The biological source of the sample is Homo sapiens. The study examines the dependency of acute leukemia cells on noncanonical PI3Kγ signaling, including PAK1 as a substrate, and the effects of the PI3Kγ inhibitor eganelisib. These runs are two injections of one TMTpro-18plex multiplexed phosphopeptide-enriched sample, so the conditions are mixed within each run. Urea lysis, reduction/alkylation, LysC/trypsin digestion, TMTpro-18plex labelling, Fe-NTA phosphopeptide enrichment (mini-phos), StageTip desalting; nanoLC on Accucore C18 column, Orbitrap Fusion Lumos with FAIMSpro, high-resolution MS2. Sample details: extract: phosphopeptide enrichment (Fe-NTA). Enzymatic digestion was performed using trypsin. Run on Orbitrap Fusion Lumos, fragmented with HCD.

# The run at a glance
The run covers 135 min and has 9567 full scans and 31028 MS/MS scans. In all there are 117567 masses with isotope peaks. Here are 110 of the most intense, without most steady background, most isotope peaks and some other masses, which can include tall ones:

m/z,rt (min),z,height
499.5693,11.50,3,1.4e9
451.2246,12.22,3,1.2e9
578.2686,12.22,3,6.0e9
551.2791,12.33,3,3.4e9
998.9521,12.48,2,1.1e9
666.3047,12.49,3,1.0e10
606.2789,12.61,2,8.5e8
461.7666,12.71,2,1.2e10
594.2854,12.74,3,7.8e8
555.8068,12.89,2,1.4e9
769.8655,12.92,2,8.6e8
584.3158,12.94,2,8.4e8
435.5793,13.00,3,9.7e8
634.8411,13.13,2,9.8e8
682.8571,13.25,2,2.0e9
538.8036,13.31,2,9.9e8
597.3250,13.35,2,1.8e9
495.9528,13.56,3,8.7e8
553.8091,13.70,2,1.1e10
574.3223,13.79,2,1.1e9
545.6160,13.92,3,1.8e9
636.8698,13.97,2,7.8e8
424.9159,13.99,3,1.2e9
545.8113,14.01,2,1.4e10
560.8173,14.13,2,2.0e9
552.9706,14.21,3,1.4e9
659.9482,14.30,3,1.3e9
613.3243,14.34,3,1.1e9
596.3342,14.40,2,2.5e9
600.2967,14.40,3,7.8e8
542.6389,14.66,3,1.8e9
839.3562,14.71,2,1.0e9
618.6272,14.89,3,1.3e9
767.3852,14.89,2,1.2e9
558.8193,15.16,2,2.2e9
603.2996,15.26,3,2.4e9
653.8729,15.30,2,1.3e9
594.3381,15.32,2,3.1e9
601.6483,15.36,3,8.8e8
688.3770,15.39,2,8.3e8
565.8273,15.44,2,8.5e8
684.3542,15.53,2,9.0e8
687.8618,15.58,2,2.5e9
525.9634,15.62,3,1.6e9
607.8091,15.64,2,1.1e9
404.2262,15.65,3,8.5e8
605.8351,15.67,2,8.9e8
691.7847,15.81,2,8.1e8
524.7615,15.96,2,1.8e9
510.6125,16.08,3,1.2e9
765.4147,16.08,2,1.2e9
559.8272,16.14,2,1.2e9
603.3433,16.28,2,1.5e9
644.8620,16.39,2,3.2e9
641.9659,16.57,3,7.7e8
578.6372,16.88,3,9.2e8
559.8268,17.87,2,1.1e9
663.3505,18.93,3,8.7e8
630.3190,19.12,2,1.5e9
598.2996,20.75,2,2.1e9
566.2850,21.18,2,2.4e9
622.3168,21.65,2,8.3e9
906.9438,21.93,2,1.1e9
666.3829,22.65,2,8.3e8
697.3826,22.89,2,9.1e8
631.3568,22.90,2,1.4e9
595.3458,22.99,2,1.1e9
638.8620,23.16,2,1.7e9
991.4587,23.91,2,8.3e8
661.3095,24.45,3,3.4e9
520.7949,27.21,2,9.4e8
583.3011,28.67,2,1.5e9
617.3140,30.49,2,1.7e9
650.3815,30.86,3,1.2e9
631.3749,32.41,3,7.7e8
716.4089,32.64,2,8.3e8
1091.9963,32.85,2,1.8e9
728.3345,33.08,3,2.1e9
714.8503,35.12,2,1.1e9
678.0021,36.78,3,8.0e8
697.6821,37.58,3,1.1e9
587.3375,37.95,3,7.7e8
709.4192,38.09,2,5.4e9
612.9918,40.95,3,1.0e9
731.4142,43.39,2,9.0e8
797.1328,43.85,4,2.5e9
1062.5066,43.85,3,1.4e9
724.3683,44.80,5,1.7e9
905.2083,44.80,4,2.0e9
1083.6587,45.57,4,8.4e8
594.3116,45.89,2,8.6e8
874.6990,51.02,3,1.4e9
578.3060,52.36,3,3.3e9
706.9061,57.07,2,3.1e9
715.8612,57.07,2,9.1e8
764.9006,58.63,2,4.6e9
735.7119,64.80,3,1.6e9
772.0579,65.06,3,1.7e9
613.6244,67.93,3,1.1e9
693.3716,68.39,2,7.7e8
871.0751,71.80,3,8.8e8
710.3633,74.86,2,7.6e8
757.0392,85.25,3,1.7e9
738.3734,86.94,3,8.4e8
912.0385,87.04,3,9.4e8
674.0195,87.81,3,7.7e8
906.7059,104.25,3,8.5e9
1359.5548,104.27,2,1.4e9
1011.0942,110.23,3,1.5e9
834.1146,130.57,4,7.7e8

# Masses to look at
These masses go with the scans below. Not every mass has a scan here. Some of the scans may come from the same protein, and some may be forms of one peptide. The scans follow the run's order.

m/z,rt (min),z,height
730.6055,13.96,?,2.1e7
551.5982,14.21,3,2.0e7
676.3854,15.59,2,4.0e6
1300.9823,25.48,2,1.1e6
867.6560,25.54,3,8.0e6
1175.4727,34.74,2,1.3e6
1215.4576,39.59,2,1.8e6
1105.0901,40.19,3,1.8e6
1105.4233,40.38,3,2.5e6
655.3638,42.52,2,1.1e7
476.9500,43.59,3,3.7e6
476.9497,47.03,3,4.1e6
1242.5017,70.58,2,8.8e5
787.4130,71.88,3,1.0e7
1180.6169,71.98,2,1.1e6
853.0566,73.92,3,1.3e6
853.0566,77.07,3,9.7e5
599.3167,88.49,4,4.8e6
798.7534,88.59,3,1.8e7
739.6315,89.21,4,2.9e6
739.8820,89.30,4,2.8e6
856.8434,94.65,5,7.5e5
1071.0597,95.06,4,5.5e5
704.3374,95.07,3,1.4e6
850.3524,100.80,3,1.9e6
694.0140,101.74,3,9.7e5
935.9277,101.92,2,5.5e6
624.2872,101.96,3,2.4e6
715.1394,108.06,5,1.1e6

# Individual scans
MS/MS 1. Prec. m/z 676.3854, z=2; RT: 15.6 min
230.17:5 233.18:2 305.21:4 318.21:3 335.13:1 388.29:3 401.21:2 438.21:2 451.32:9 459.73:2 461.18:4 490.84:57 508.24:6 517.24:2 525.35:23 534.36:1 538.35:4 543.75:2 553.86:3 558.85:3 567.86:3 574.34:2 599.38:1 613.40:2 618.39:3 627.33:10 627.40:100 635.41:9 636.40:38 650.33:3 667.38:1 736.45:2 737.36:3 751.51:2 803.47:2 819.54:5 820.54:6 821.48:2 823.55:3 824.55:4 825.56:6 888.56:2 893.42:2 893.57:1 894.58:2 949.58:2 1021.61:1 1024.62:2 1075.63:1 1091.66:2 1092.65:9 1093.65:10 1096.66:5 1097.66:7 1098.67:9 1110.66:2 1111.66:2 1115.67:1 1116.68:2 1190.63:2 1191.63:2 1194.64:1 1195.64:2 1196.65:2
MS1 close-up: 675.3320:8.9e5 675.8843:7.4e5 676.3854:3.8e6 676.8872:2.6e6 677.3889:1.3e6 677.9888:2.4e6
Interpreted peaks: -
Sequences that fit: unassigned

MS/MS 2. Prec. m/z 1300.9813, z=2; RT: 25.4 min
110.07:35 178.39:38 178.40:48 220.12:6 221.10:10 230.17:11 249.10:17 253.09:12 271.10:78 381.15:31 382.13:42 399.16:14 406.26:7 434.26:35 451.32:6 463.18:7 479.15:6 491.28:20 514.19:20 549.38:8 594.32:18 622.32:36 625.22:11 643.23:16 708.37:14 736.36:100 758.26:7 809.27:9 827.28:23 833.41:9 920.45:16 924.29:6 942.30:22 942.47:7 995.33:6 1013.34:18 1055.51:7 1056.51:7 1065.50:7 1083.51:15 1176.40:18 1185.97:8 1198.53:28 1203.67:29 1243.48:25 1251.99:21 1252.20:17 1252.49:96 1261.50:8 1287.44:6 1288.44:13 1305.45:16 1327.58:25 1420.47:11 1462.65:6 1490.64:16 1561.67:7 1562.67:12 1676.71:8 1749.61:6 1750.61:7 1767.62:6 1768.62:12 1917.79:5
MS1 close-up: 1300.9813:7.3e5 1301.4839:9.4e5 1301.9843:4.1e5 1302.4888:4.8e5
Interpreted peaks:
H immonium 110.07
y2-H2O 253.09
y2 271.10
y3-H2O 381.15
y3-NH3 382.13
y3 399.16
a1 406.26
b1 434.26
internal PSYD 463.18
b2 491.28
y4 514.19
a3 594.32
b3 622.32
y5-H2O 625.22
y5 643.23
a4 708.37
b4 736.36
y6 758.26
y7-H3PO4 827.28
b5 833.41
b6 920.45
y8-H3PO4 942.30
y9-H3PO4 1013.34
a7 1055.51
a7 isotope 1056.51
b7-H2O 1065.50
b7 1083.51
y10-H3PO4 1176.40
b8 1198.53
p-H3PO4²⁺ 1251.99
y11-H3PO4 1305.45
b9 1327.58
y12-H3PO4 1420.47
a10 1462.65
b10 1490.64
b11 1561.67
b11 isotope 1562.67
b12 1676.71
y15-H3PO4 1767.62
y15-H3PO4 isotope 1768.62
Sequences that fit: {"[TMTpro]-EGMNPSYDEYADS[Phospho]DEDQHD": 0.99}
From: FACT complex subunit SSRP1 (SSRP1, Q08945)

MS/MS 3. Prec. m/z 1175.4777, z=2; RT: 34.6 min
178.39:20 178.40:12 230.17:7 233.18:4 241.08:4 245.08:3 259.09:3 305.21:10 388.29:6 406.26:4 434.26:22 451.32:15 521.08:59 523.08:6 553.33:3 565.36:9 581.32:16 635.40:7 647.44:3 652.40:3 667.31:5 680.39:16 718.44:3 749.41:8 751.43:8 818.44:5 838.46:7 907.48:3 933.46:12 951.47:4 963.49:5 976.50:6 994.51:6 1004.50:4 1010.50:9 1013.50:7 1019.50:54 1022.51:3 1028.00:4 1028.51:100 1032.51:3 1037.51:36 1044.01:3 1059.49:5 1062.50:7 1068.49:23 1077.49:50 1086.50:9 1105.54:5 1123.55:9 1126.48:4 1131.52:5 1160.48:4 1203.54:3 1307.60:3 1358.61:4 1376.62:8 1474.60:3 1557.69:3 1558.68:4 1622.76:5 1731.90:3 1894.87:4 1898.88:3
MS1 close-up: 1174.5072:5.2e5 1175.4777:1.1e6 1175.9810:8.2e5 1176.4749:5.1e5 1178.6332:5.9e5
Interpreted peaks:
whole tag 305.21
a1 406.26
b1 434.26
y1 451.32
a2 553.33
y2 565.36
b2 581.32
a3 652.40
b3 680.39
b4-H3PO4 749.41
y4 751.43
y5 838.46
y6-H3PO4 907.48
y7-H3PO4 994.51
y8-H3PO4 1123.55
p-H3PO4²⁺ 1126.48
b7-H3PO4 1160.48
Sequences that fit: {"[TMTpro]-EFVS[Phospho]S[Phospho]DESS[Phospho]SGENK[TMTpro]": 0.75, "[TMTpro]-EFVS[Phospho]S[Phospho]DES[Phospho]SSGENK[TMTpro]": 0.20}
Positional isomers that this scan does not fully resolve.
From: FACT complex subunit SSRP1 (SSRP1, Q08945)

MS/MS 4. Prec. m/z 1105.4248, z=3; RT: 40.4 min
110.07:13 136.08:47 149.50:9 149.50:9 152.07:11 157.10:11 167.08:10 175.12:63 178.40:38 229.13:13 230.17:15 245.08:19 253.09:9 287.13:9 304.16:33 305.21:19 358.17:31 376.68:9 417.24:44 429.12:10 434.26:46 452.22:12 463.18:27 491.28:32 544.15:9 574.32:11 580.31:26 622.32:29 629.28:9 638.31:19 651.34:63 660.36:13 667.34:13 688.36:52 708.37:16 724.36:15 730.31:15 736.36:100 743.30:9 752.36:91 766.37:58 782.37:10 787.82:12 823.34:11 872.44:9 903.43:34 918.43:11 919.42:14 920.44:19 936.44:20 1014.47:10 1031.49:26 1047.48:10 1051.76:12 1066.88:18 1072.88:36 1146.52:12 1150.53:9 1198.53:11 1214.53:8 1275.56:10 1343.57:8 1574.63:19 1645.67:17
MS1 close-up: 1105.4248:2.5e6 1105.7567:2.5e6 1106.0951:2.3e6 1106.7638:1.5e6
Interpreted peaks:
H immonium 110.07
Y immonium 136.08
y1 175.12
internal DE 245.08
internal HD 253.09
y2-NH3 287.13
y2 304.16
whole tag 305.21
y3 417.24
b1 434.26
y7²⁺ 452.22
internal PSYD 463.18
b2 491.28
y4 580.31
b3 622.32
y10-H2O²⁺ 629.28
y5 651.34
a4 708.37
y12-H3PO4²⁺ 730.31
b4 736.36
y6 766.37
y13-H3PO4²⁺ 787.82
y14-H3PO4²⁺ 823.34
y7 903.43
b6 920.44
y8-NH3 1014.47
y8 1031.49
y9 1146.52
b8 1198.53
y10 1275.56
y13-H3PO4 1574.63
y14-H3PO4 1645.67
Sequences that fit: {"[TMTpro]-EGMNPSYDEY[Phospho]ADS[Phospho]DEDQHDAYLER picked at isotope +1": 0.60, "[TMTpro]-EGMNPSY[Phospho]DEYADS[Phospho]DEDQHDAYLER picked at isotope +1": 0.20, "[TMTpro]-EGMNPS[Phospho]YDEYADS[Phospho]DEDQHDAYLER picked at isotope +1": 0.15}
Positional isomers that this scan does not fully resolve.
From: FACT complex subunit SSRP1 (SSRP1, Q08945)

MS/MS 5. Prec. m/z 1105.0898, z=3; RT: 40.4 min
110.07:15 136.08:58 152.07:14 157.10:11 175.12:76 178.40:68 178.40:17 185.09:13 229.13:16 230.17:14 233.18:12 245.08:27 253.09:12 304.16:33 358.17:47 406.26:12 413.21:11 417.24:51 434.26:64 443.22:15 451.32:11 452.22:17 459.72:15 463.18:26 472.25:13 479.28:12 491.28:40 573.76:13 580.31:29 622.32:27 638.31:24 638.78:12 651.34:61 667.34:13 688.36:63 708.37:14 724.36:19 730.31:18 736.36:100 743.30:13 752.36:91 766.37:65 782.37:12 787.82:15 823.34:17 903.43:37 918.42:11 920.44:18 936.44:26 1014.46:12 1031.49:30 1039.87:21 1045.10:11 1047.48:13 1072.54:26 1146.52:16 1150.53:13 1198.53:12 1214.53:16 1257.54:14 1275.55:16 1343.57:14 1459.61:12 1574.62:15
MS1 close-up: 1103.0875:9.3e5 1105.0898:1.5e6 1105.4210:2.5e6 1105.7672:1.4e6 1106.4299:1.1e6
Interpreted peaks:
H immonium 110.07
Y immonium 136.08
internal PS-CO 157.10
y1 175.12
internal PS 185.09
internal DE 245.08
internal HD 253.09
y2 304.16
a1 406.26
y3 417.24
b1 434.26
y7²⁺ 452.22
internal PSYD 463.18
b2 491.28
y9²⁺ 573.76
y4 580.31
b3 622.32
y5 651.34
a4 708.37
y12-H3PO4²⁺ 730.31
b4 736.36
y6 766.37
y13-H3PO4²⁺ 787.82
y14-H3PO4²⁺ 823.34
y7 903.43
b6 920.44
y8-NH3 1014.46
y8 1031.49
y9 1146.52
b8 1198.53
y10-H2O 1257.54
y10 1275.55
y12-H3PO4 1459.61
y13-H3PO4 1574.62
Sequences that fit: {"[TMTpro]-EGMNPSYDEY[Phospho]ADS[Phospho]DEDQHDAYLER": 0.50, "[TMTpro]-EGMNPS[Phospho]YDEYADS[Phospho]DEDQHDAYLER": 0.25, "[TMTpro]-EGMNPSY[Phospho]DEYADS[Phospho]DEDQHDAYLER": 0.25}
Positional isomers that this scan does not fully resolve.
From: FACT complex subunit SSRP1 (SSRP1, Q08945)

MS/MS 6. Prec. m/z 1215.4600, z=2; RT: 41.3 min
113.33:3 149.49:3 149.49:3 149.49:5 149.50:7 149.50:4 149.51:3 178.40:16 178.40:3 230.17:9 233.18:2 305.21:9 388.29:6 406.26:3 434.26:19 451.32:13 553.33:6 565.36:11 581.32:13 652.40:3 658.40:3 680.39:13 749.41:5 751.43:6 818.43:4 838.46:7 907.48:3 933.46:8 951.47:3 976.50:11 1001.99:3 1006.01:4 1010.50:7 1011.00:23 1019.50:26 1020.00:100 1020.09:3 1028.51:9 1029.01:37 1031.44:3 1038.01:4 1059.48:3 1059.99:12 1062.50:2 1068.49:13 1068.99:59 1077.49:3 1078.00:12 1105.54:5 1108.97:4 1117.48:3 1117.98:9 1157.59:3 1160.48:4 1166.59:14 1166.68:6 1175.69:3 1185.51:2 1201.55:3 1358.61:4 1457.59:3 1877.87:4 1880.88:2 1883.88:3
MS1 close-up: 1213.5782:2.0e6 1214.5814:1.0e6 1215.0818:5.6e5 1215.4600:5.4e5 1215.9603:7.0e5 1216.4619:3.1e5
Interpreted peaks:
whole tag 305.21
a1 406.26
b1 434.26
y1 451.32
a2 553.33
y2 565.36
b2 581.32
a3 652.40
b3 680.39
b4-H3PO4 749.41
y4 751.43
y5 838.46
y6-H3PO4 907.48
b6-H3PO4 1031.44
b7-H3PO4 1160.48
Sequences that fit: {"[TMTpro]-EFVS[Phospho]S[Phospho]DES[Phospho]S[Phospho]SGENK[TMTpro]": 0.90}
From: FACT complex subunit SSRP1 (SSRP1, Q08945)

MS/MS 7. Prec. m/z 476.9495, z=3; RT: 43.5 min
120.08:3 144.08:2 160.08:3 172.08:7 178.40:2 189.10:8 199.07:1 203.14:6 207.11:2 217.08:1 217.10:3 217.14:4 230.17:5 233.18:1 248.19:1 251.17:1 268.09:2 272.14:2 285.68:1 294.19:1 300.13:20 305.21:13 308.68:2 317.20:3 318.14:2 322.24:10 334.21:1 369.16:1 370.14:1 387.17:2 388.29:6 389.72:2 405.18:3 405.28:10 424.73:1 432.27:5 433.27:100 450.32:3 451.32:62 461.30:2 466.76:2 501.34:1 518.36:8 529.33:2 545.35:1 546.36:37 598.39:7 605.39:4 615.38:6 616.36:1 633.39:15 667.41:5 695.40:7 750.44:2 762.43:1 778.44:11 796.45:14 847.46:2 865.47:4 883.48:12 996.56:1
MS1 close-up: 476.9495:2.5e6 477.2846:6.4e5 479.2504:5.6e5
Interpreted peaks:
F immonium 120.08
internal S[Dehydrated]F-CO 189.10
internal ES[Dehydrated] 199.07
internal SE 217.08
internal S[Dehydrated]F 217.10
whole tag 305.21
y3²⁺ 334.21
y4-H2O²⁺ 389.72
a1 405.28
b1 433.27
y1 451.32
a2 518.36
b2-NH3 529.33
b2 546.36
y2 598.39
a3 605.39
b3-H2O 615.38
b3-NH3 616.36
b3 633.39
y3 667.41
b4 762.43
y4-H2O 778.44
y4 796.45
y5-H2O 865.47
y5 883.48
y6 996.56
Sequences that fit: {"[TMTpro]-QLSES[Dehydrated]FK[TMTpro]": 0.90}
From: FACT complex subunit SSRP1 (SSRP1, Q08945)

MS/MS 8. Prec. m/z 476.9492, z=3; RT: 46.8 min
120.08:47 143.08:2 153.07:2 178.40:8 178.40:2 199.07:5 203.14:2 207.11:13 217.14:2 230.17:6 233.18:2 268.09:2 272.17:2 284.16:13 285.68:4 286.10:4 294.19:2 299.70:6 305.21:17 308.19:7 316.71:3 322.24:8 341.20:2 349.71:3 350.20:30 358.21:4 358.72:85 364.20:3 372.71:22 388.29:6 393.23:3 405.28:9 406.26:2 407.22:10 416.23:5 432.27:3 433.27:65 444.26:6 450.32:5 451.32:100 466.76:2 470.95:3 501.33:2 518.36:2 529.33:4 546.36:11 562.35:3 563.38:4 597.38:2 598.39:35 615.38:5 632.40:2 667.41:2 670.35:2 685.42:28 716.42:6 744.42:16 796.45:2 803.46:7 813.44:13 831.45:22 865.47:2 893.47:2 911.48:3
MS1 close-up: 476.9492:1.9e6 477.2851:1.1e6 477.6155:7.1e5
Same precursor as scan 7, but 3 min later. A modification may sit on another residue here, which would move the fragments between the two sites. Recurring here: scan 7's b1, b2, y1 and y2.
Interpreted peaks:
F immonium 120.08
internal S[Dehydrated]E 199.07
internal S[Dehydrated]ES-H2O 268.09
internal S[Dehydrated]ES 286.10
y2²⁺ 299.70
whole tag 305.21
a1 405.28
b1 433.27
y1 451.32
p-H2O³⁺ 470.95
a2 518.36
b2-NH3 529.33
b2 546.36
y2 598.39
b3 615.38
y3-H2O 667.41
y3 685.42
a4 716.42
b4 744.42
y4-H2O 796.45
a5 803.46
b5-H2O 813.44
b5 831.45
y5-H2O 865.47
Sequences that fit: {"[TMTpro]-QLS[Dehydrated]ESFK[TMTpro]": 0.90}
From: FACT complex subunit SSRP1 (SSRP1, Q08945)

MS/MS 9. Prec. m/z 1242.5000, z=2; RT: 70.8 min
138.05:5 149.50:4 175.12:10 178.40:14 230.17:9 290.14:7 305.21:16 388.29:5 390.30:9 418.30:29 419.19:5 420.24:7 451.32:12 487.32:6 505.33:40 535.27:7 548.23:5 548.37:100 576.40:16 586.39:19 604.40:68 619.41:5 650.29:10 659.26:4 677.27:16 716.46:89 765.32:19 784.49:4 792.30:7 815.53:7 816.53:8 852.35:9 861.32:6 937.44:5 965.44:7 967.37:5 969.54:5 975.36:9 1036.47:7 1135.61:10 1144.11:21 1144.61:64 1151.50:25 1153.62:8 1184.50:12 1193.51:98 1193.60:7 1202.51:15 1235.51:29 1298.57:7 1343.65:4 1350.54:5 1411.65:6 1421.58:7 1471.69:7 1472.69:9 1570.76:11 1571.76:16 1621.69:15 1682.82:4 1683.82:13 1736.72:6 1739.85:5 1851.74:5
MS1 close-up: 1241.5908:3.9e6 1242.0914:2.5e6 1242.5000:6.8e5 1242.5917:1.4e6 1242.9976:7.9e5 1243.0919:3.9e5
Interpreted peaks:
y1 175.12
y2 290.14
whole tag 305.21
y3 419.19
b1 420.24
b2 535.27
y4 548.23
b3 650.29
y5-H2O 659.26
y5 677.27
b4 765.32
y6 792.30
b5 852.35
y7-H3PO4 861.32
a6 937.44
b6 965.44
y16²⁺ 975.36
b7 1036.47
b8 1151.50
p-H3PO4²⁺ 1193.51
y10-H3PO4 1235.51
b9 1298.57
y11-H3PO4 1350.54
b10 1411.65
y12-H3PO4 1421.58
y14-H3PO4 1621.69
y15-H3PO4 1736.72
y16-H3PO4 1851.74
Sequences that fit: {"[TMTpro]-DDDDSIADFLNS[Phospho]DEEEDR": 0.99}
From: Zinc finger HIT domain-containing protein 3 (ZNHIT3, Q15649)

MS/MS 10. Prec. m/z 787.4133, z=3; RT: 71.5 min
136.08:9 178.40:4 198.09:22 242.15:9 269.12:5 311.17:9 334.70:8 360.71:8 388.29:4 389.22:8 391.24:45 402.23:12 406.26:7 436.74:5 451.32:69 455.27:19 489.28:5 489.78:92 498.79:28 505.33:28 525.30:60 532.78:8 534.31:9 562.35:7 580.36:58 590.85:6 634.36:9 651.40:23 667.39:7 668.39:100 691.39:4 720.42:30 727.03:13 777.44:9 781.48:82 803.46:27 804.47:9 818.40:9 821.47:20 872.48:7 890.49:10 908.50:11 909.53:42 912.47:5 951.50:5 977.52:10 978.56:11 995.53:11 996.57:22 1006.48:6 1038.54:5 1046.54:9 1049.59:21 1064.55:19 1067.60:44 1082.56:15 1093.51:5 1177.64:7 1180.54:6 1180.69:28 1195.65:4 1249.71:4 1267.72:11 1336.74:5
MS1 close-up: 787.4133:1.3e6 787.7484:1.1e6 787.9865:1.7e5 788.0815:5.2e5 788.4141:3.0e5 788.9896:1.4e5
Interpreted peaks:
Y immonium 136.08
internal LQ 242.15
y4-H3PO4²⁺ 360.71
b1 406.26
y1 451.32
b2 505.33
y2-H2O 562.35
y2 580.36
y3 651.40
b3 668.39
y4-H3PO4 720.42
b4 781.48
y4 818.40
y5-H3PO4 821.47
y6-H3PO4 908.50
b5 909.53
b6-H2O 978.56
y7-H3PO4 995.53
b6 996.57
y6 1006.48
b7-H2O 1049.59
b7 1067.60
y8-H3PO4 1082.56
y7 1093.51
y8 1180.54
b8 1180.69
y9-H3PO4 1195.65
b9-H2O 1249.71
b9 1267.72
b10-H2O 1336.74
Sequences that fit: {"[TMTpro]-TVYLQSALSSSTS[Phospho]AEK[TMTpro]": 0.99}
From: Etoposide-induced protein 2.4 homolog (EI24, O14681)

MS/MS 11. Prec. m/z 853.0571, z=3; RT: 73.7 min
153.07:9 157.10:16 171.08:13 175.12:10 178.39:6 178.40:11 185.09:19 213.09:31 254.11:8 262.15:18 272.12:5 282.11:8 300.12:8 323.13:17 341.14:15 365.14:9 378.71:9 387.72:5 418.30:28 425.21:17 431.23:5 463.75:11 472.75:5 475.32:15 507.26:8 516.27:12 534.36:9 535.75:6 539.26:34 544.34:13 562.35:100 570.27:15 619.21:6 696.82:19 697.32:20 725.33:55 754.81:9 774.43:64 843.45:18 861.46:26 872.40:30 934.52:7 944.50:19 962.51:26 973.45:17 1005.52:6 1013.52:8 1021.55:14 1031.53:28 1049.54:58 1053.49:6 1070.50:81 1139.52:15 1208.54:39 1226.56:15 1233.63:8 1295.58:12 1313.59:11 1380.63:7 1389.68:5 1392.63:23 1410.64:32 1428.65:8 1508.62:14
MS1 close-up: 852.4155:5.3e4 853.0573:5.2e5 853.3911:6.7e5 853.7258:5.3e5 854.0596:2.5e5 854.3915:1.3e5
Interpreted peaks:
internal SP-CO 157.10
y1 175.12
internal SP 185.09
internal PD 213.09
internal SPS-H2O 254.11
y2 262.15
internal SPS 272.12
internal SPD-H2O 282.11
internal SPD 300.12
internal NYS 365.14
b1 418.30
y3 425.21
b2 475.32
a3 534.36
y8²⁺ 535.75
y4 539.26
b3-H2O 544.34
b3 562.35
y9-H3PO4²⁺ 570.27
y5 725.33
y12²⁺ 754.81
b5 774.43
b6-H2O 843.45
b6 861.46
y6 872.40
a7 934.52
b7-H2O 944.50
b7 962.51
y7 973.45
a8 1021.55
b8-H2O 1031.53
b8 1049.54
y8 1070.50
y9-H3PO4 1139.52
y10-H3PO4 1226.56
b10 1233.63
y11-H3PO4 1313.59
b12-H3PO4 1389.68
y12-H3PO4 1410.64
y12 1508.62
Sequences that fit: {"[TMTpro]-LGSPDSTSPSSS[Phospho]PTFWNYSR": 0.98}
From: Transmembrane protein 209 (TMEM209, Q96SK2)

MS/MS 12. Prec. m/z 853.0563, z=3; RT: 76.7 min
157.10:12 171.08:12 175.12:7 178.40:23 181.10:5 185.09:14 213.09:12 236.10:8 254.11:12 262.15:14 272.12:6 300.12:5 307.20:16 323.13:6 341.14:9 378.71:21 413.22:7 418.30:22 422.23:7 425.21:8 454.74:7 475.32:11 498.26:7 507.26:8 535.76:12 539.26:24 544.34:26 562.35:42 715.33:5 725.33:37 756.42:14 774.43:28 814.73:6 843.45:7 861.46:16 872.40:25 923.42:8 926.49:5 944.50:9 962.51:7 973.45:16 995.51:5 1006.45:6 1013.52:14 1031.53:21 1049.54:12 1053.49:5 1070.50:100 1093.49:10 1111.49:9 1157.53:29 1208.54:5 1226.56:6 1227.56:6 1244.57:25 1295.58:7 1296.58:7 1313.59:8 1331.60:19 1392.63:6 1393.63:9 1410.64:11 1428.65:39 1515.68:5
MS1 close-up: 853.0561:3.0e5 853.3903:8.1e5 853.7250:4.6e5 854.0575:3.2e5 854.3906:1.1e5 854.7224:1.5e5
The same precursor as scan 11, but 3 min later. A modification may sit on another residue here, which would move the fragments between the two sites. Recurring here: scan 11's y2, y3, y4, y5, y6, y7, y8 and y8²⁺.
Interpreted peaks:
internal SP-CO 157.10
y1 175.12
internal SP 185.09
internal PD 213.09
internal PSS-H2O 254.11
y2 262.15
internal PSS 272.12
internal SPD 300.12
b1 418.30
y3 425.21
b2 475.32
y8²⁺ 535.76
y4 539.26
b3-H2O 544.34
b3 562.35
y5 725.33
b5-H2O 756.42
b5 774.43
b6-H2O 843.45
b6 861.46
y6 872.40
b7-H2O 944.50
b7 962.51
y7 973.45
b8-H3PO4 1031.53
y8 1070.50
b8-H2O 1111.49
y9 1157.53
b9-H2O 1208.54
b9 1226.56
b9 isotope 1227.56
y10 1244.57
b10-H2O 1295.58
b10-H2O isotope 1296.58
b10 1313.59
y11 1331.60
y12-H2O 1410.64
y12 1428.65
Sequences that fit: {"[TMTpro]-LGSPDSTS[Phospho]PSSSPTFWNYSR": 0.70, "[TMTpro]-LGSPDS[Phospho]TSPSSSPTFWNYSR": 0.15, "[TMTpro]-LGS[Phospho]PDSTSPSSSPTFWNYSR": 0.10}
Positional isomers that this scan does not fully resolve.
From: Transmembrane protein 209 (TMEM209, Q96SK2)

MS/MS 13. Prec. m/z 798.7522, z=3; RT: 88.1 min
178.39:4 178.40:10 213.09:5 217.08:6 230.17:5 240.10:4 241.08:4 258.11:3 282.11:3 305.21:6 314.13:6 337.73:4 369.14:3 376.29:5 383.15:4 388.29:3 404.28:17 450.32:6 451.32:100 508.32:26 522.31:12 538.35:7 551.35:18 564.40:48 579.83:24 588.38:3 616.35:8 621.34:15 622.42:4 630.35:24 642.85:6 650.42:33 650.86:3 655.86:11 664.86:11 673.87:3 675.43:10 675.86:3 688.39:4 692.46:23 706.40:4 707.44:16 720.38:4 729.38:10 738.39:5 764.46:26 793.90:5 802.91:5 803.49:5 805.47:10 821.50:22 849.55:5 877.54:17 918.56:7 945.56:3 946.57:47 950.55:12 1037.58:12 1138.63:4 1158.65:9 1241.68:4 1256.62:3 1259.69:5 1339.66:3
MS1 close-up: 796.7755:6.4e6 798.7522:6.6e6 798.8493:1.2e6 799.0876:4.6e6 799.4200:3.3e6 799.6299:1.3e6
Interpreted peaks:
internal PD 213.09
internal DT 217.08
internal EQ-H2O 240.10
internal EQ 258.11
whole tag 305.21
internal PDT 314.13
a1 376.29
b1 404.28
y1 451.32
b2 551.35
y2 564.40
a3 622.42
b3 650.42
y3-NH3 675.43
y9²⁺ 675.86
y3 692.46
b4 707.44
b5 764.46
y4-H2O 803.49
y4 821.50
a6 849.55
b6 877.54
b7-H3PO4 946.57
y5 950.55
y6 1037.58
y7 1138.63
b9-H3PO4 1158.65
b9 1256.62
b10-H3PO4 1259.69
b10-H2O 1339.66
Sequences that fit: {"[TMTpro]-VFVGGLS[Phospho]PDTSEEQIK[TMTpro]": 0.99}
From: Heterogeneous nuclear ribonucleoprotein D-like (HNRNPDL, O14979)

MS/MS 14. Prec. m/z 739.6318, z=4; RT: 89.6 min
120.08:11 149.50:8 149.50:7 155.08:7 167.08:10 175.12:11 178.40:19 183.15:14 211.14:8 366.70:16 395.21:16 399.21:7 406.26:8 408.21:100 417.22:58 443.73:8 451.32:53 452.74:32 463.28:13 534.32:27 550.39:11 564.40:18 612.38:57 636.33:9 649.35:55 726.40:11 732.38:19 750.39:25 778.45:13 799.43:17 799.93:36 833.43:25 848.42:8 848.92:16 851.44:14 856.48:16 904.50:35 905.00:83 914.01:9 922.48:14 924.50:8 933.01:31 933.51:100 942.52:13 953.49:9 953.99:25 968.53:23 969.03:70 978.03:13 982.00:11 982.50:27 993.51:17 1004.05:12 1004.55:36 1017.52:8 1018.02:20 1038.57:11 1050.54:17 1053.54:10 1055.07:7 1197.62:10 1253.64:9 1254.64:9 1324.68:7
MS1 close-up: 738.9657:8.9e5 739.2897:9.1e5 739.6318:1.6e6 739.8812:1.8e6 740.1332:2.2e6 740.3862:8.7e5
Interpreted peaks:
F immonium 120.08
y1 175.12
b1 406.26
b2 463.28
b3 534.32
y6 612.38
b4 649.35
b5-H2O 732.38
b5 750.39
y8-H3PO4 778.45
y14-H3PO4²⁺ 799.43
b6-H2O 833.43
y14²⁺ 848.42
b6 851.44
y16-H3PO4²⁺ 904.50
b7 922.48
y17-H3PO4²⁺ 933.01
y16²⁺ 953.49
y18-H3PO4²⁺ 968.53
y17²⁺ 982.00
b8 993.51
y19-H3PO4²⁺ 1004.05
y18²⁺ 1017.52
y10-H3PO4 1038.57
b9 1050.54
Sequences that fit: {"[TMTpro]-TGADTTAAGPLFQQRPYPS[Phospho]PGAVLR": 0.99}
From: Polyglutamine-binding protein 1 (PQBP1, O60828)

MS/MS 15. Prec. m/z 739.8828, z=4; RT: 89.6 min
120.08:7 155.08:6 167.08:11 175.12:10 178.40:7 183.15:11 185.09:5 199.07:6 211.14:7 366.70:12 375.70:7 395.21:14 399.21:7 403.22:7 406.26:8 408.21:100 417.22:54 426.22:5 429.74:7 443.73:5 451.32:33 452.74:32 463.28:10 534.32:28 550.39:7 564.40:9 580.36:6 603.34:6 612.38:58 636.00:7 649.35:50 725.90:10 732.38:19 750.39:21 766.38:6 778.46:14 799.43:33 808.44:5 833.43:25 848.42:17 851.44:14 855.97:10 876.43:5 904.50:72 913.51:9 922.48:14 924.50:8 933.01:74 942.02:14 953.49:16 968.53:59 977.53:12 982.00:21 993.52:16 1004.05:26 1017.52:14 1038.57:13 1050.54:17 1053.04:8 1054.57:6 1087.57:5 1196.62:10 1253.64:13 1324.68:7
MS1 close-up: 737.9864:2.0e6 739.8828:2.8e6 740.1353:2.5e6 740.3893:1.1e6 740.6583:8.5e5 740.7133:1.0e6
Interpreted peaks:
F immonium 120.08
internal GP 155.08
y1 175.12
internal PL-CO 183.15
internal PL 211.14
b1 406.26
b2 463.28
b3 534.32
y6 612.38
y16³⁺ 636.00
b4 649.35
y13-H3PO4²⁺ 725.90
b5-H2O 732.38
b5 750.39
y13-NH3²⁺ 766.38
y8-H3PO4 778.46
y14-H3PO4²⁺ 799.43
b6-H2O 833.43
y14²⁺ 848.42
b6 851.44
y15-H3PO4²⁺ 855.97
y8 876.43
y16-H3PO4²⁺ 904.50
b7 922.48
y17-H3PO4²⁺ 933.01
y16²⁺ 953.49
y18-H3PO4²⁺ 968.53
y17²⁺ 982.00
b8 993.52
y19-H3PO4²⁺ 1004.05
y18²⁺ 1017.52
y10-H3PO4 1038.57
b9 1050.54
y19²⁺ 1053.04
y20-H3PO4²⁺ 1054.57
Sequences that fit: {"[TMTpro]-TGADTTAAGPLFQQRPYPS[Phospho]PGAVLR picked at isotope +1": 0.99}
From: Polyglutamine-binding protein 1 (PQBP1, O60828)

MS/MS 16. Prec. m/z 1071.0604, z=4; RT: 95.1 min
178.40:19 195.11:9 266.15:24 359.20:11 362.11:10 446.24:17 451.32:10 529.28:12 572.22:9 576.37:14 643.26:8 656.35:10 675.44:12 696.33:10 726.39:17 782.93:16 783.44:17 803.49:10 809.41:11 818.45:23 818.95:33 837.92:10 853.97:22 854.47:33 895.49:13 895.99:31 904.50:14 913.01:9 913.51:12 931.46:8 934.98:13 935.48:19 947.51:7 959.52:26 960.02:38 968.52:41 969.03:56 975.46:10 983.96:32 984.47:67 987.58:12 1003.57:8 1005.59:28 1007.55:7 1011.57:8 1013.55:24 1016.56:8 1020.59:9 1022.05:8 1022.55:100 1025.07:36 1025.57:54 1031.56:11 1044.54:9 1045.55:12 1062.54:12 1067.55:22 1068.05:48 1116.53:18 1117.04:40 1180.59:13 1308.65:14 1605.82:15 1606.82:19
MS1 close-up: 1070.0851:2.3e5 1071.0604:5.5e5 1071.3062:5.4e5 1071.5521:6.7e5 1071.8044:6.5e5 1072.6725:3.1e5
Interpreted peaks:
internal PP 195.11
internal PPA 266.15
y3 359.20
internal PPS[Phospho] 362.11
y4 446.24
b3 576.37
b4 675.44
y6 696.33
b11²⁺ 726.39
b12²⁺ 782.93
b12²⁺ isotope 783.44
b5 803.49
y7 809.41
b13²⁺ 818.45
b13²⁺ isotope 818.95
y16-H3PO4²⁺ 837.92
b14²⁺ 853.97
b14²⁺ isotope 854.47
b15-H2O²⁺ 895.49
b15-H2O²⁺ isotope 895.99
b15²⁺ 904.50
y18-H3PO4²⁺ 934.98
y18-H3PO4²⁺ isotope 935.48
b16-H2O²⁺ 959.52
b16-H2O²⁺ isotope 960.02
b16²⁺ 968.52
b16²⁺ isotope 969.03
y18-NH3²⁺ 975.46
y18²⁺ 983.96
y18²⁺ isotope 984.47
b7-H2O 987.58
b7 1005.59
b17-NH3²⁺ 1016.56
b17²⁺ 1025.07
b17²⁺ isotope 1025.57
y21-H3PO4²⁺ 1067.55
y21-H3PO4²⁺ isotope 1068.05
y21²⁺ 1116.53
y21²⁺ isotope 1117.04
y11 1180.59
y12 1308.65
y15 1605.82
y15 isotope 1606.82
Sequences that fit: {"[TMTpro]-TAVVQTTPPHDLAATQIPPAPPS[Phospho]PSIQGQSVLSYSPSR picked at isotope +1": 0.85}
From: Transmembrane protein 209 (TMEM209, Q96SK2)

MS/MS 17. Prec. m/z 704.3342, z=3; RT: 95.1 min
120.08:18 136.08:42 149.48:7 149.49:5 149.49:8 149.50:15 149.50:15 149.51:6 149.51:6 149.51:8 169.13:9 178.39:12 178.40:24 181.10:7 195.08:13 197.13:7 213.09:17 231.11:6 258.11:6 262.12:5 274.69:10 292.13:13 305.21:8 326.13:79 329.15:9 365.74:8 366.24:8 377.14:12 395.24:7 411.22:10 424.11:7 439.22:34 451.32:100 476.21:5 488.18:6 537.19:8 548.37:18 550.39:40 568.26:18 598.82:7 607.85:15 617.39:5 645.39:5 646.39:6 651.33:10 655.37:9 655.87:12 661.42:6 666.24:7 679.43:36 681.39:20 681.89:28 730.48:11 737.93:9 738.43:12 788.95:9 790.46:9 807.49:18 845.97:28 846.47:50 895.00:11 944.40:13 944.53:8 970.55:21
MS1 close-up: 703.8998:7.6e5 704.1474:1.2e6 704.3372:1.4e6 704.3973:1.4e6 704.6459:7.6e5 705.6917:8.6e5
Interpreted peaks:
F immonium 120.08
Y immonium 136.08
internal QE 258.11
internal FN 262.12
internal YQ 292.13
whole tag 305.21
b3-H3PO4 326.13
internal NDV 329.15
internal FND 377.14
y4-H2O²⁺ 395.24
b3 424.11
b4-H3PO4 439.22
y1 451.32
internal FNDV 476.21
b4 537.19
y2 550.39
b5-H3PO4 568.26
y3-H2O 661.42
b5 666.24
y3 679.43
y4-NH3 790.46
y4 807.49
b8-H3PO4 944.40
y5 970.55
Sequences that fit: {"[Acetyl]-AET[Phospho]LEFNDVYQEVK[TMTpro]": 0.99}
From: FACT complex subunit SSRP1 (SSRP1, Q08945)

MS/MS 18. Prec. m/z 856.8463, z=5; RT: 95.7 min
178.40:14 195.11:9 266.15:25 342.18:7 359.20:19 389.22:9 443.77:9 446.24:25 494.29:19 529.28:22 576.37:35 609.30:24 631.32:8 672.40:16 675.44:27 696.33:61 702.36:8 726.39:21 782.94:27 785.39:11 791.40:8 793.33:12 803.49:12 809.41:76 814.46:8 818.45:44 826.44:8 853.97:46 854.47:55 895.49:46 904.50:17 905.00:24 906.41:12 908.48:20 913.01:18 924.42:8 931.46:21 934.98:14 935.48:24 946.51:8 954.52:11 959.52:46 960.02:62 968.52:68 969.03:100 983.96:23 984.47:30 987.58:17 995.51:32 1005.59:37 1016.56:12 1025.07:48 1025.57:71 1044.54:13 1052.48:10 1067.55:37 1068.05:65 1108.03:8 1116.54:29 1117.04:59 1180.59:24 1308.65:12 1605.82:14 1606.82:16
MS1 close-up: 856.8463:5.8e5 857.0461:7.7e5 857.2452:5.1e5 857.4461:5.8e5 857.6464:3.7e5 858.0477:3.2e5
Interpreted peaks:
internal PP 195.11
internal PPA 266.15
y3-NH3 342.18
y3 359.20
y4 446.24
b3 576.37
y5 609.30
internal PPHDLA 631.32
b4 675.44
y6 696.33
b11²⁺ 726.39
b12²⁺ 782.94
y7-H2O 791.40
b5 803.49
y7 809.41
b13²⁺ 818.45
b14²⁺ 853.97
b14²⁺ isotope 854.47
b15-H2O²⁺ 895.49
b15²⁺ 904.50
b15²⁺ isotope 905.00
y8 908.48
y18-H3PO4²⁺ 934.98
y18-H3PO4²⁺ isotope 935.48
b16-H2O²⁺ 959.52
b16-NH3²⁺ 960.02
b16²⁺ 968.52
b16²⁺ isotope 969.03
y18²⁺ 983.96
y18²⁺ isotope 984.47
b7-H2O 987.58
y9 995.51
b7 1005.59
b17-NH3²⁺ 1016.56
b17²⁺ 1025.07
b17²⁺ isotope 1025.57
y21-H3PO4²⁺ 1067.55
y21-H3PO4²⁺ isotope 1068.05
y21-NH3²⁺ 1108.03
y21²⁺ 1116.54
y21²⁺ isotope 1117.04
y11 1180.59
y12 1308.65
y15 1605.82
y15 isotope 1606.82
Sequences that fit: {"[TMTpro]-TAVVQTTPPHDLAATQIPPAPPS[Phospho]PSIQGQSVLSYSPSR": 0.95}
From: Transmembrane protein 209 (TMEM209, Q96SK2)

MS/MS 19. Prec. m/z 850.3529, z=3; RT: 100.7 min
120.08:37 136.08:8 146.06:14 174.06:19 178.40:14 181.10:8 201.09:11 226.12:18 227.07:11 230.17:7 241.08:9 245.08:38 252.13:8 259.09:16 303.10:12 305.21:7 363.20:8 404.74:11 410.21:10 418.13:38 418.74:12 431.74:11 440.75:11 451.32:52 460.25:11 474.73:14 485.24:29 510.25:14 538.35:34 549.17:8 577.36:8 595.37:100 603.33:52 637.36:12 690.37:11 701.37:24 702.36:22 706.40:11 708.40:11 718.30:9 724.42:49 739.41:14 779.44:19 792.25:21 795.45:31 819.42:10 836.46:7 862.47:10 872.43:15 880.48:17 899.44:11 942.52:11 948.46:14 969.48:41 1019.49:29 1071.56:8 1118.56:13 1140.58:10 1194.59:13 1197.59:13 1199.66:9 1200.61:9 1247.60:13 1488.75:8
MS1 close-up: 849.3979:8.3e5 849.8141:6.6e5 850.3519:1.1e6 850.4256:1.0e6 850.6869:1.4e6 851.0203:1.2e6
Interpreted peaks:
F immonium 120.08
Y immonium 136.08
a1 146.06
b1 174.06
internal AE 201.09
internal ED-H2O 227.07
internal EE-H2O 241.08
internal ED 245.08
internal EE 259.09
b2 303.10
whole tag 305.21
b3 418.13
y1 451.32
y2 538.35
b4 549.17
y3-H2O 577.36
y3 595.37
y4-H2O 706.40
y4 724.42
b6 792.25
y5 795.45
y6 942.52
y7 1071.56
y8 1200.61
Sequences that fit: {"[Acetyl]-MEDMNEYS[Phospho]NIEEFAEGSK[TMTpro]": 0.90, "[Acetyl]-MEDMNEY[Phospho]SNIEEFAEGSK[TMTpro]": 0.10}
Positional isomers that this scan does not fully resolve.
From: Heterogeneous nuclear ribonucleoprotein D-like (HNRNPDL, O14979)

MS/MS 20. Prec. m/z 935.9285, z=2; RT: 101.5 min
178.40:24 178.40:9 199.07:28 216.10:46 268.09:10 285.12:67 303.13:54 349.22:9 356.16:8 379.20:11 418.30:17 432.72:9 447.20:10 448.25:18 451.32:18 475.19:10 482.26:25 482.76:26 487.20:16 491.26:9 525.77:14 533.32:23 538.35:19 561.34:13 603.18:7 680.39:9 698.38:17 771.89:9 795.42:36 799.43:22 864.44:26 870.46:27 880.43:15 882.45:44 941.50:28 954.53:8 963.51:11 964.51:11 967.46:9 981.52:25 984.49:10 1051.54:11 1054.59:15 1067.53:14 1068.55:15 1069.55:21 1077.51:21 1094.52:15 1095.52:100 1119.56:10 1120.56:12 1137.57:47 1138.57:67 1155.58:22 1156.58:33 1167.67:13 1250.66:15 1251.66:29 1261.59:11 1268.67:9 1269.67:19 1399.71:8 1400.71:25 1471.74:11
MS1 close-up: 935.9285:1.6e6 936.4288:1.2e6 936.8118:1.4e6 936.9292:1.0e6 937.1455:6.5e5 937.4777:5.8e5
Interpreted peaks:
y2-H3PO4 216.10
y3-H3PO4 303.13
b1 418.30
b2 533.32
y5 603.18
b3 680.39
b4 795.42
b5-H2O 864.44
b5 882.45
b6-H2O 963.51
b6-H2O isotope 964.51
b6 981.52
b7 1068.55
b8-H2O 1137.57
b8-H2O isotope 1138.57
b8 1155.58
b9-H2O 1250.66
b9 1268.67
b10 1399.71
Sequences that fit: {"[TMTpro]-IDFDSVSSIMASS[Phospho]Q": 0.95, "[TMTpro]-IDFDSVSSIMAS[Phospho]SQ": 0.05}
Positional isomers that this scan does not fully resolve.
From: Eukaryotic translation initiation factor 3 subunit K (EIF3K, Q9UBQ5)

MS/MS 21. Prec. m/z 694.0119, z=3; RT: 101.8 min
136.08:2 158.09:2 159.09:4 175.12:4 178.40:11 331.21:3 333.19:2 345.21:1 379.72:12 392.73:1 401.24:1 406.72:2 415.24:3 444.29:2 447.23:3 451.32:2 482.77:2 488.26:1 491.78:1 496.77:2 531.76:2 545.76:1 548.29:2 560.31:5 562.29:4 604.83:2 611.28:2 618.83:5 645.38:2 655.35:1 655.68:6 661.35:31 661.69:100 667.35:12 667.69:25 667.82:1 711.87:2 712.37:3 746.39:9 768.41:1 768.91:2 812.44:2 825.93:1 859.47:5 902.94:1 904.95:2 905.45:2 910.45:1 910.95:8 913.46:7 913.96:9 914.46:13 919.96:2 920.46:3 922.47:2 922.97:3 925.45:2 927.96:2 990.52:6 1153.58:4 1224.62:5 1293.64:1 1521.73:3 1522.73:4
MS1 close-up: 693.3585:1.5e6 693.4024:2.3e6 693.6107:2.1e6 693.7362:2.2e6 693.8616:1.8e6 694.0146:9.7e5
Interpreted peaks:
Y immonium 136.08
y1-NH3 158.09
W immonium 159.09
y1 175.12
y3 333.19
b3²⁺ 345.21
b4-H3PO4²⁺ 379.72
b5-H3PO4²⁺ 415.24
y4 447.23
b6-H3PO4²⁺ 496.77
b6²⁺ 545.76
y5 560.31
b7-H3PO4²⁺ 562.29
b7²⁺ 611.28
b8-H3PO4²⁺ 618.83
p-H3PO4³⁺ 661.35
b8²⁺ 667.82
b9-H3PO4²⁺ 711.87
b9-H3PO4²⁺ isotope 712.37
y6 746.39
b10-H3PO4²⁺ 768.41
b10-H3PO4²⁺ isotope 768.91
y7 859.47
y8 990.52
y9 1153.58
y10 1224.62
y11-H3PO4 1293.64
y13-H3PO4 1521.73
y13-H3PO4 isotope 1522.73
Sequences that fit: {"[TMTpro]-RPMS[Phospho]AYMLWLNASR": 0.99}
From: FACT complex subunit SSRP1 (SSRP1, Q08945)

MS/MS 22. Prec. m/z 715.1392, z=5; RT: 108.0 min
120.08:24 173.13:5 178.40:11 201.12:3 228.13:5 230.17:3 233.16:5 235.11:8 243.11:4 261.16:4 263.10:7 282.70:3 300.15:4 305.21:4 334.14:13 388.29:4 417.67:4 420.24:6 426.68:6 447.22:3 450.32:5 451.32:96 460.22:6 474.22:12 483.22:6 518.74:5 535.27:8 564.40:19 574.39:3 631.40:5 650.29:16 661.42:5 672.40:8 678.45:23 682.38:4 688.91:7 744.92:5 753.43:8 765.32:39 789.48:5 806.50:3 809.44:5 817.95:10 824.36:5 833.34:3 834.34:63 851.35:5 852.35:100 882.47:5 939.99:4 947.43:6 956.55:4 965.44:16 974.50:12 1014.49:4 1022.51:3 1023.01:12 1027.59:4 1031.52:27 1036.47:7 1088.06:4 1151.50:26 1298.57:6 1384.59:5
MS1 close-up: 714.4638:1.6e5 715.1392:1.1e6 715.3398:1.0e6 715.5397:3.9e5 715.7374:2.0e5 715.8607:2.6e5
Interpreted peaks:
F immonium 120.08
internal SI-CO 173.13
internal SI 201.12
internal LN 228.13
internal FL-CO 233.16
internal DF-CO 235.11
internal QN 243.11
internal FL 261.16
internal DF 263.10
y2²⁺ 282.70
internal IAD 300.15
whole tag 305.21
internal ADF 334.14
b1 420.24
internal IADF 447.22
y1 451.32
b2 535.27
y2 564.40
y8²⁺ 631.40
b3 650.29
y3-NH3 661.42
y3 678.45
y9²⁺ 688.91
y10-NH3²⁺ 744.92
y10²⁺ 753.43
b4 765.32
y4-NH3 789.48
y4 806.50
y11-NH3²⁺ 809.44
y11²⁺ 817.95
a5 824.36
b5-H2O 834.34
b5 852.35
y12²⁺ 882.47
y13²⁺ 939.99
b6-H2O 947.43
b6 965.44
y14-H3PO4²⁺ 974.50
y15-H3PO4²⁺ 1031.52
b7 1036.47
y16-H3PO4²⁺ 1088.06
b8 1151.50
b9 1298.57
Sequences that fit: {"[TMTpro]-DDDDSIADFLNS[Phospho]DEEEDRVSLQNLK[TMTpro] picked at isotope +1": 0.99}
From: Zinc finger HIT domain-containing protein 3 (ZNHIT3, Q15649)

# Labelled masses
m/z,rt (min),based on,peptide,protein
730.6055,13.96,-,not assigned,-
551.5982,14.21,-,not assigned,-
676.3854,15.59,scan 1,not assigned,-
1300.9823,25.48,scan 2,[TMTpro]-EGMNPSYDEYADS[Phospho]DEDQHD,SSRP1
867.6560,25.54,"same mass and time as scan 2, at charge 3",[TMTpro]-EGMNPSYDEYADS[Phospho]DEDQHD,SSRP1
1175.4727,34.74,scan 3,[TMTpro]-EFVS[Phospho]S[Phospho]DESS[Phospho]SGENK[TMTpro] (site uncertain),SSRP1
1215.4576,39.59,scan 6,[TMTpro]-EFVS[Phospho]S[Phospho]DES[Phospho]S[Phospho]SGENK[TMTpro],SSRP1
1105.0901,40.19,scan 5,[TMTpro]-EGMNPSYDEY[Phospho]ADS[Phospho]DEDQHDAYLER (site uncertain),SSRP1
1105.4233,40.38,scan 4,[TMTpro]-EGMNPSYDEY[Phospho]ADS[Phospho]DEDQHDAYLER picked at isotope +1 (site uncertain),SSRP1
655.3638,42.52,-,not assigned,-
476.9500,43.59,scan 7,[TMTpro]-QLSES[Dehydrated]FK[TMTpro],SSRP1
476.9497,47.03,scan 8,[TMTpro]-QLS[Dehydrated]ESFK[TMTpro],SSRP1
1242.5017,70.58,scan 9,[TMTpro]-DDDDSIADFLNS[Phospho]DEEEDR,ZNHIT3
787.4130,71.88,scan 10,[TMTpro]-TVYLQSALSSSTS[Phospho]AEK[TMTpro],EI24
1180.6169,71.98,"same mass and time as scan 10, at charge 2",[TMTpro]-TVYLQSALSSSTS[Phospho]AEK[TMTpro],EI24
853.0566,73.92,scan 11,[TMTpro]-LGSPDSTSPSSS[Phospho]PTFWNYSR,TMEM209
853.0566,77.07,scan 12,[TMTpro]-LGSPDSTS[Phospho]PSSSPTFWNYSR (site uncertain),TMEM209
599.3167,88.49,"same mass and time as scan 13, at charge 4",[TMTpro]-VFVGGLS[Phospho]PDTSEEQIK[TMTpro],HNRNPDL
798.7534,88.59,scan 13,[TMTpro]-VFVGGLS[Phospho]PDTSEEQIK[TMTpro],HNRNPDL
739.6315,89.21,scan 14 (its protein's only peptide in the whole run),[TMTpro]-TGADTTAAGPLFQQRPYPS[Phospho]PGAVLR,PQBP1 (rests on one peptide)
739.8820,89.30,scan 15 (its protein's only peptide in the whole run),[TMTpro]-TGADTTAAGPLFQQRPYPS[Phospho]PGAVLR picked at isotope +1,PQBP1 (rests on one peptide)
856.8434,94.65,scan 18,[TMTpro]-TAVVQTTPPHDLAATQIPPAPPS[Phospho]PSIQGQSVLSYSPSR,TMEM209
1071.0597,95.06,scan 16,[TMTpro]-TAVVQTTPPHDLAATQIPPAPPS[Phospho]PSIQGQSVLSYSPSR picked at isotope +1,TMEM209
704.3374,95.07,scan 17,[Acetyl]-AET[Phospho]LEFNDVYQEVK[TMTpro],SSRP1
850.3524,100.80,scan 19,[Acetyl]-MEDMNEYS[Phospho]NIEEFAEGSK[TMTpro] (site uncertain),HNRNPDL
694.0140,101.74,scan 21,[TMTpro]-RPMS[Phospho]AYMLWLNASR,SSRP1
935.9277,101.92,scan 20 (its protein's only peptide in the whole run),[TMTpro]-IDFDSVSSIMASS[Phospho]Q (site uncertain),EIF3K (rests on one peptide)
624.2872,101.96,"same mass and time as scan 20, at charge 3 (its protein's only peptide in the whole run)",[TMTpro]-IDFDSVSSIMASS[Phospho]Q (site uncertain),EIF3K (rests on one peptide)
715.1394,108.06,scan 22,[TMTpro]-DDDDSIADFLNS[Phospho]DEEEDRVSLQNLK[TMTpro] picked at isotope +1,ZNHIT3

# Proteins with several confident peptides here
- Scans 2, 3, 4, 5, 6, 7, 8, 17 and 21: 6 peptides of FACT complex subunit SSRP1 (SSRP1, Q08945). These scans cover residues 2-15, 432-455, 549-562, 655-661 and 664-677 of its 709 residues.
- Scans 9 and 22: 2 peptides of Zinc finger HIT domain-containing protein 3 (ZNHIT3, Q15649). These scans cover residues 69-93 of its 155 residues.
- Scans 11, 12, 16 and 18: 2 peptides of Transmembrane protein 209 (TMEM209, Q96SK2). These scans cover residues 109-146 and 258-277 of its 561 residues.
- Scans 13 and 19: 2 peptides of Heterogeneous nuclear ribonucleoprotein D-like (HNRNPDL, O14979). These scans cover residues 120-137 and 235-250 of its 420 residues.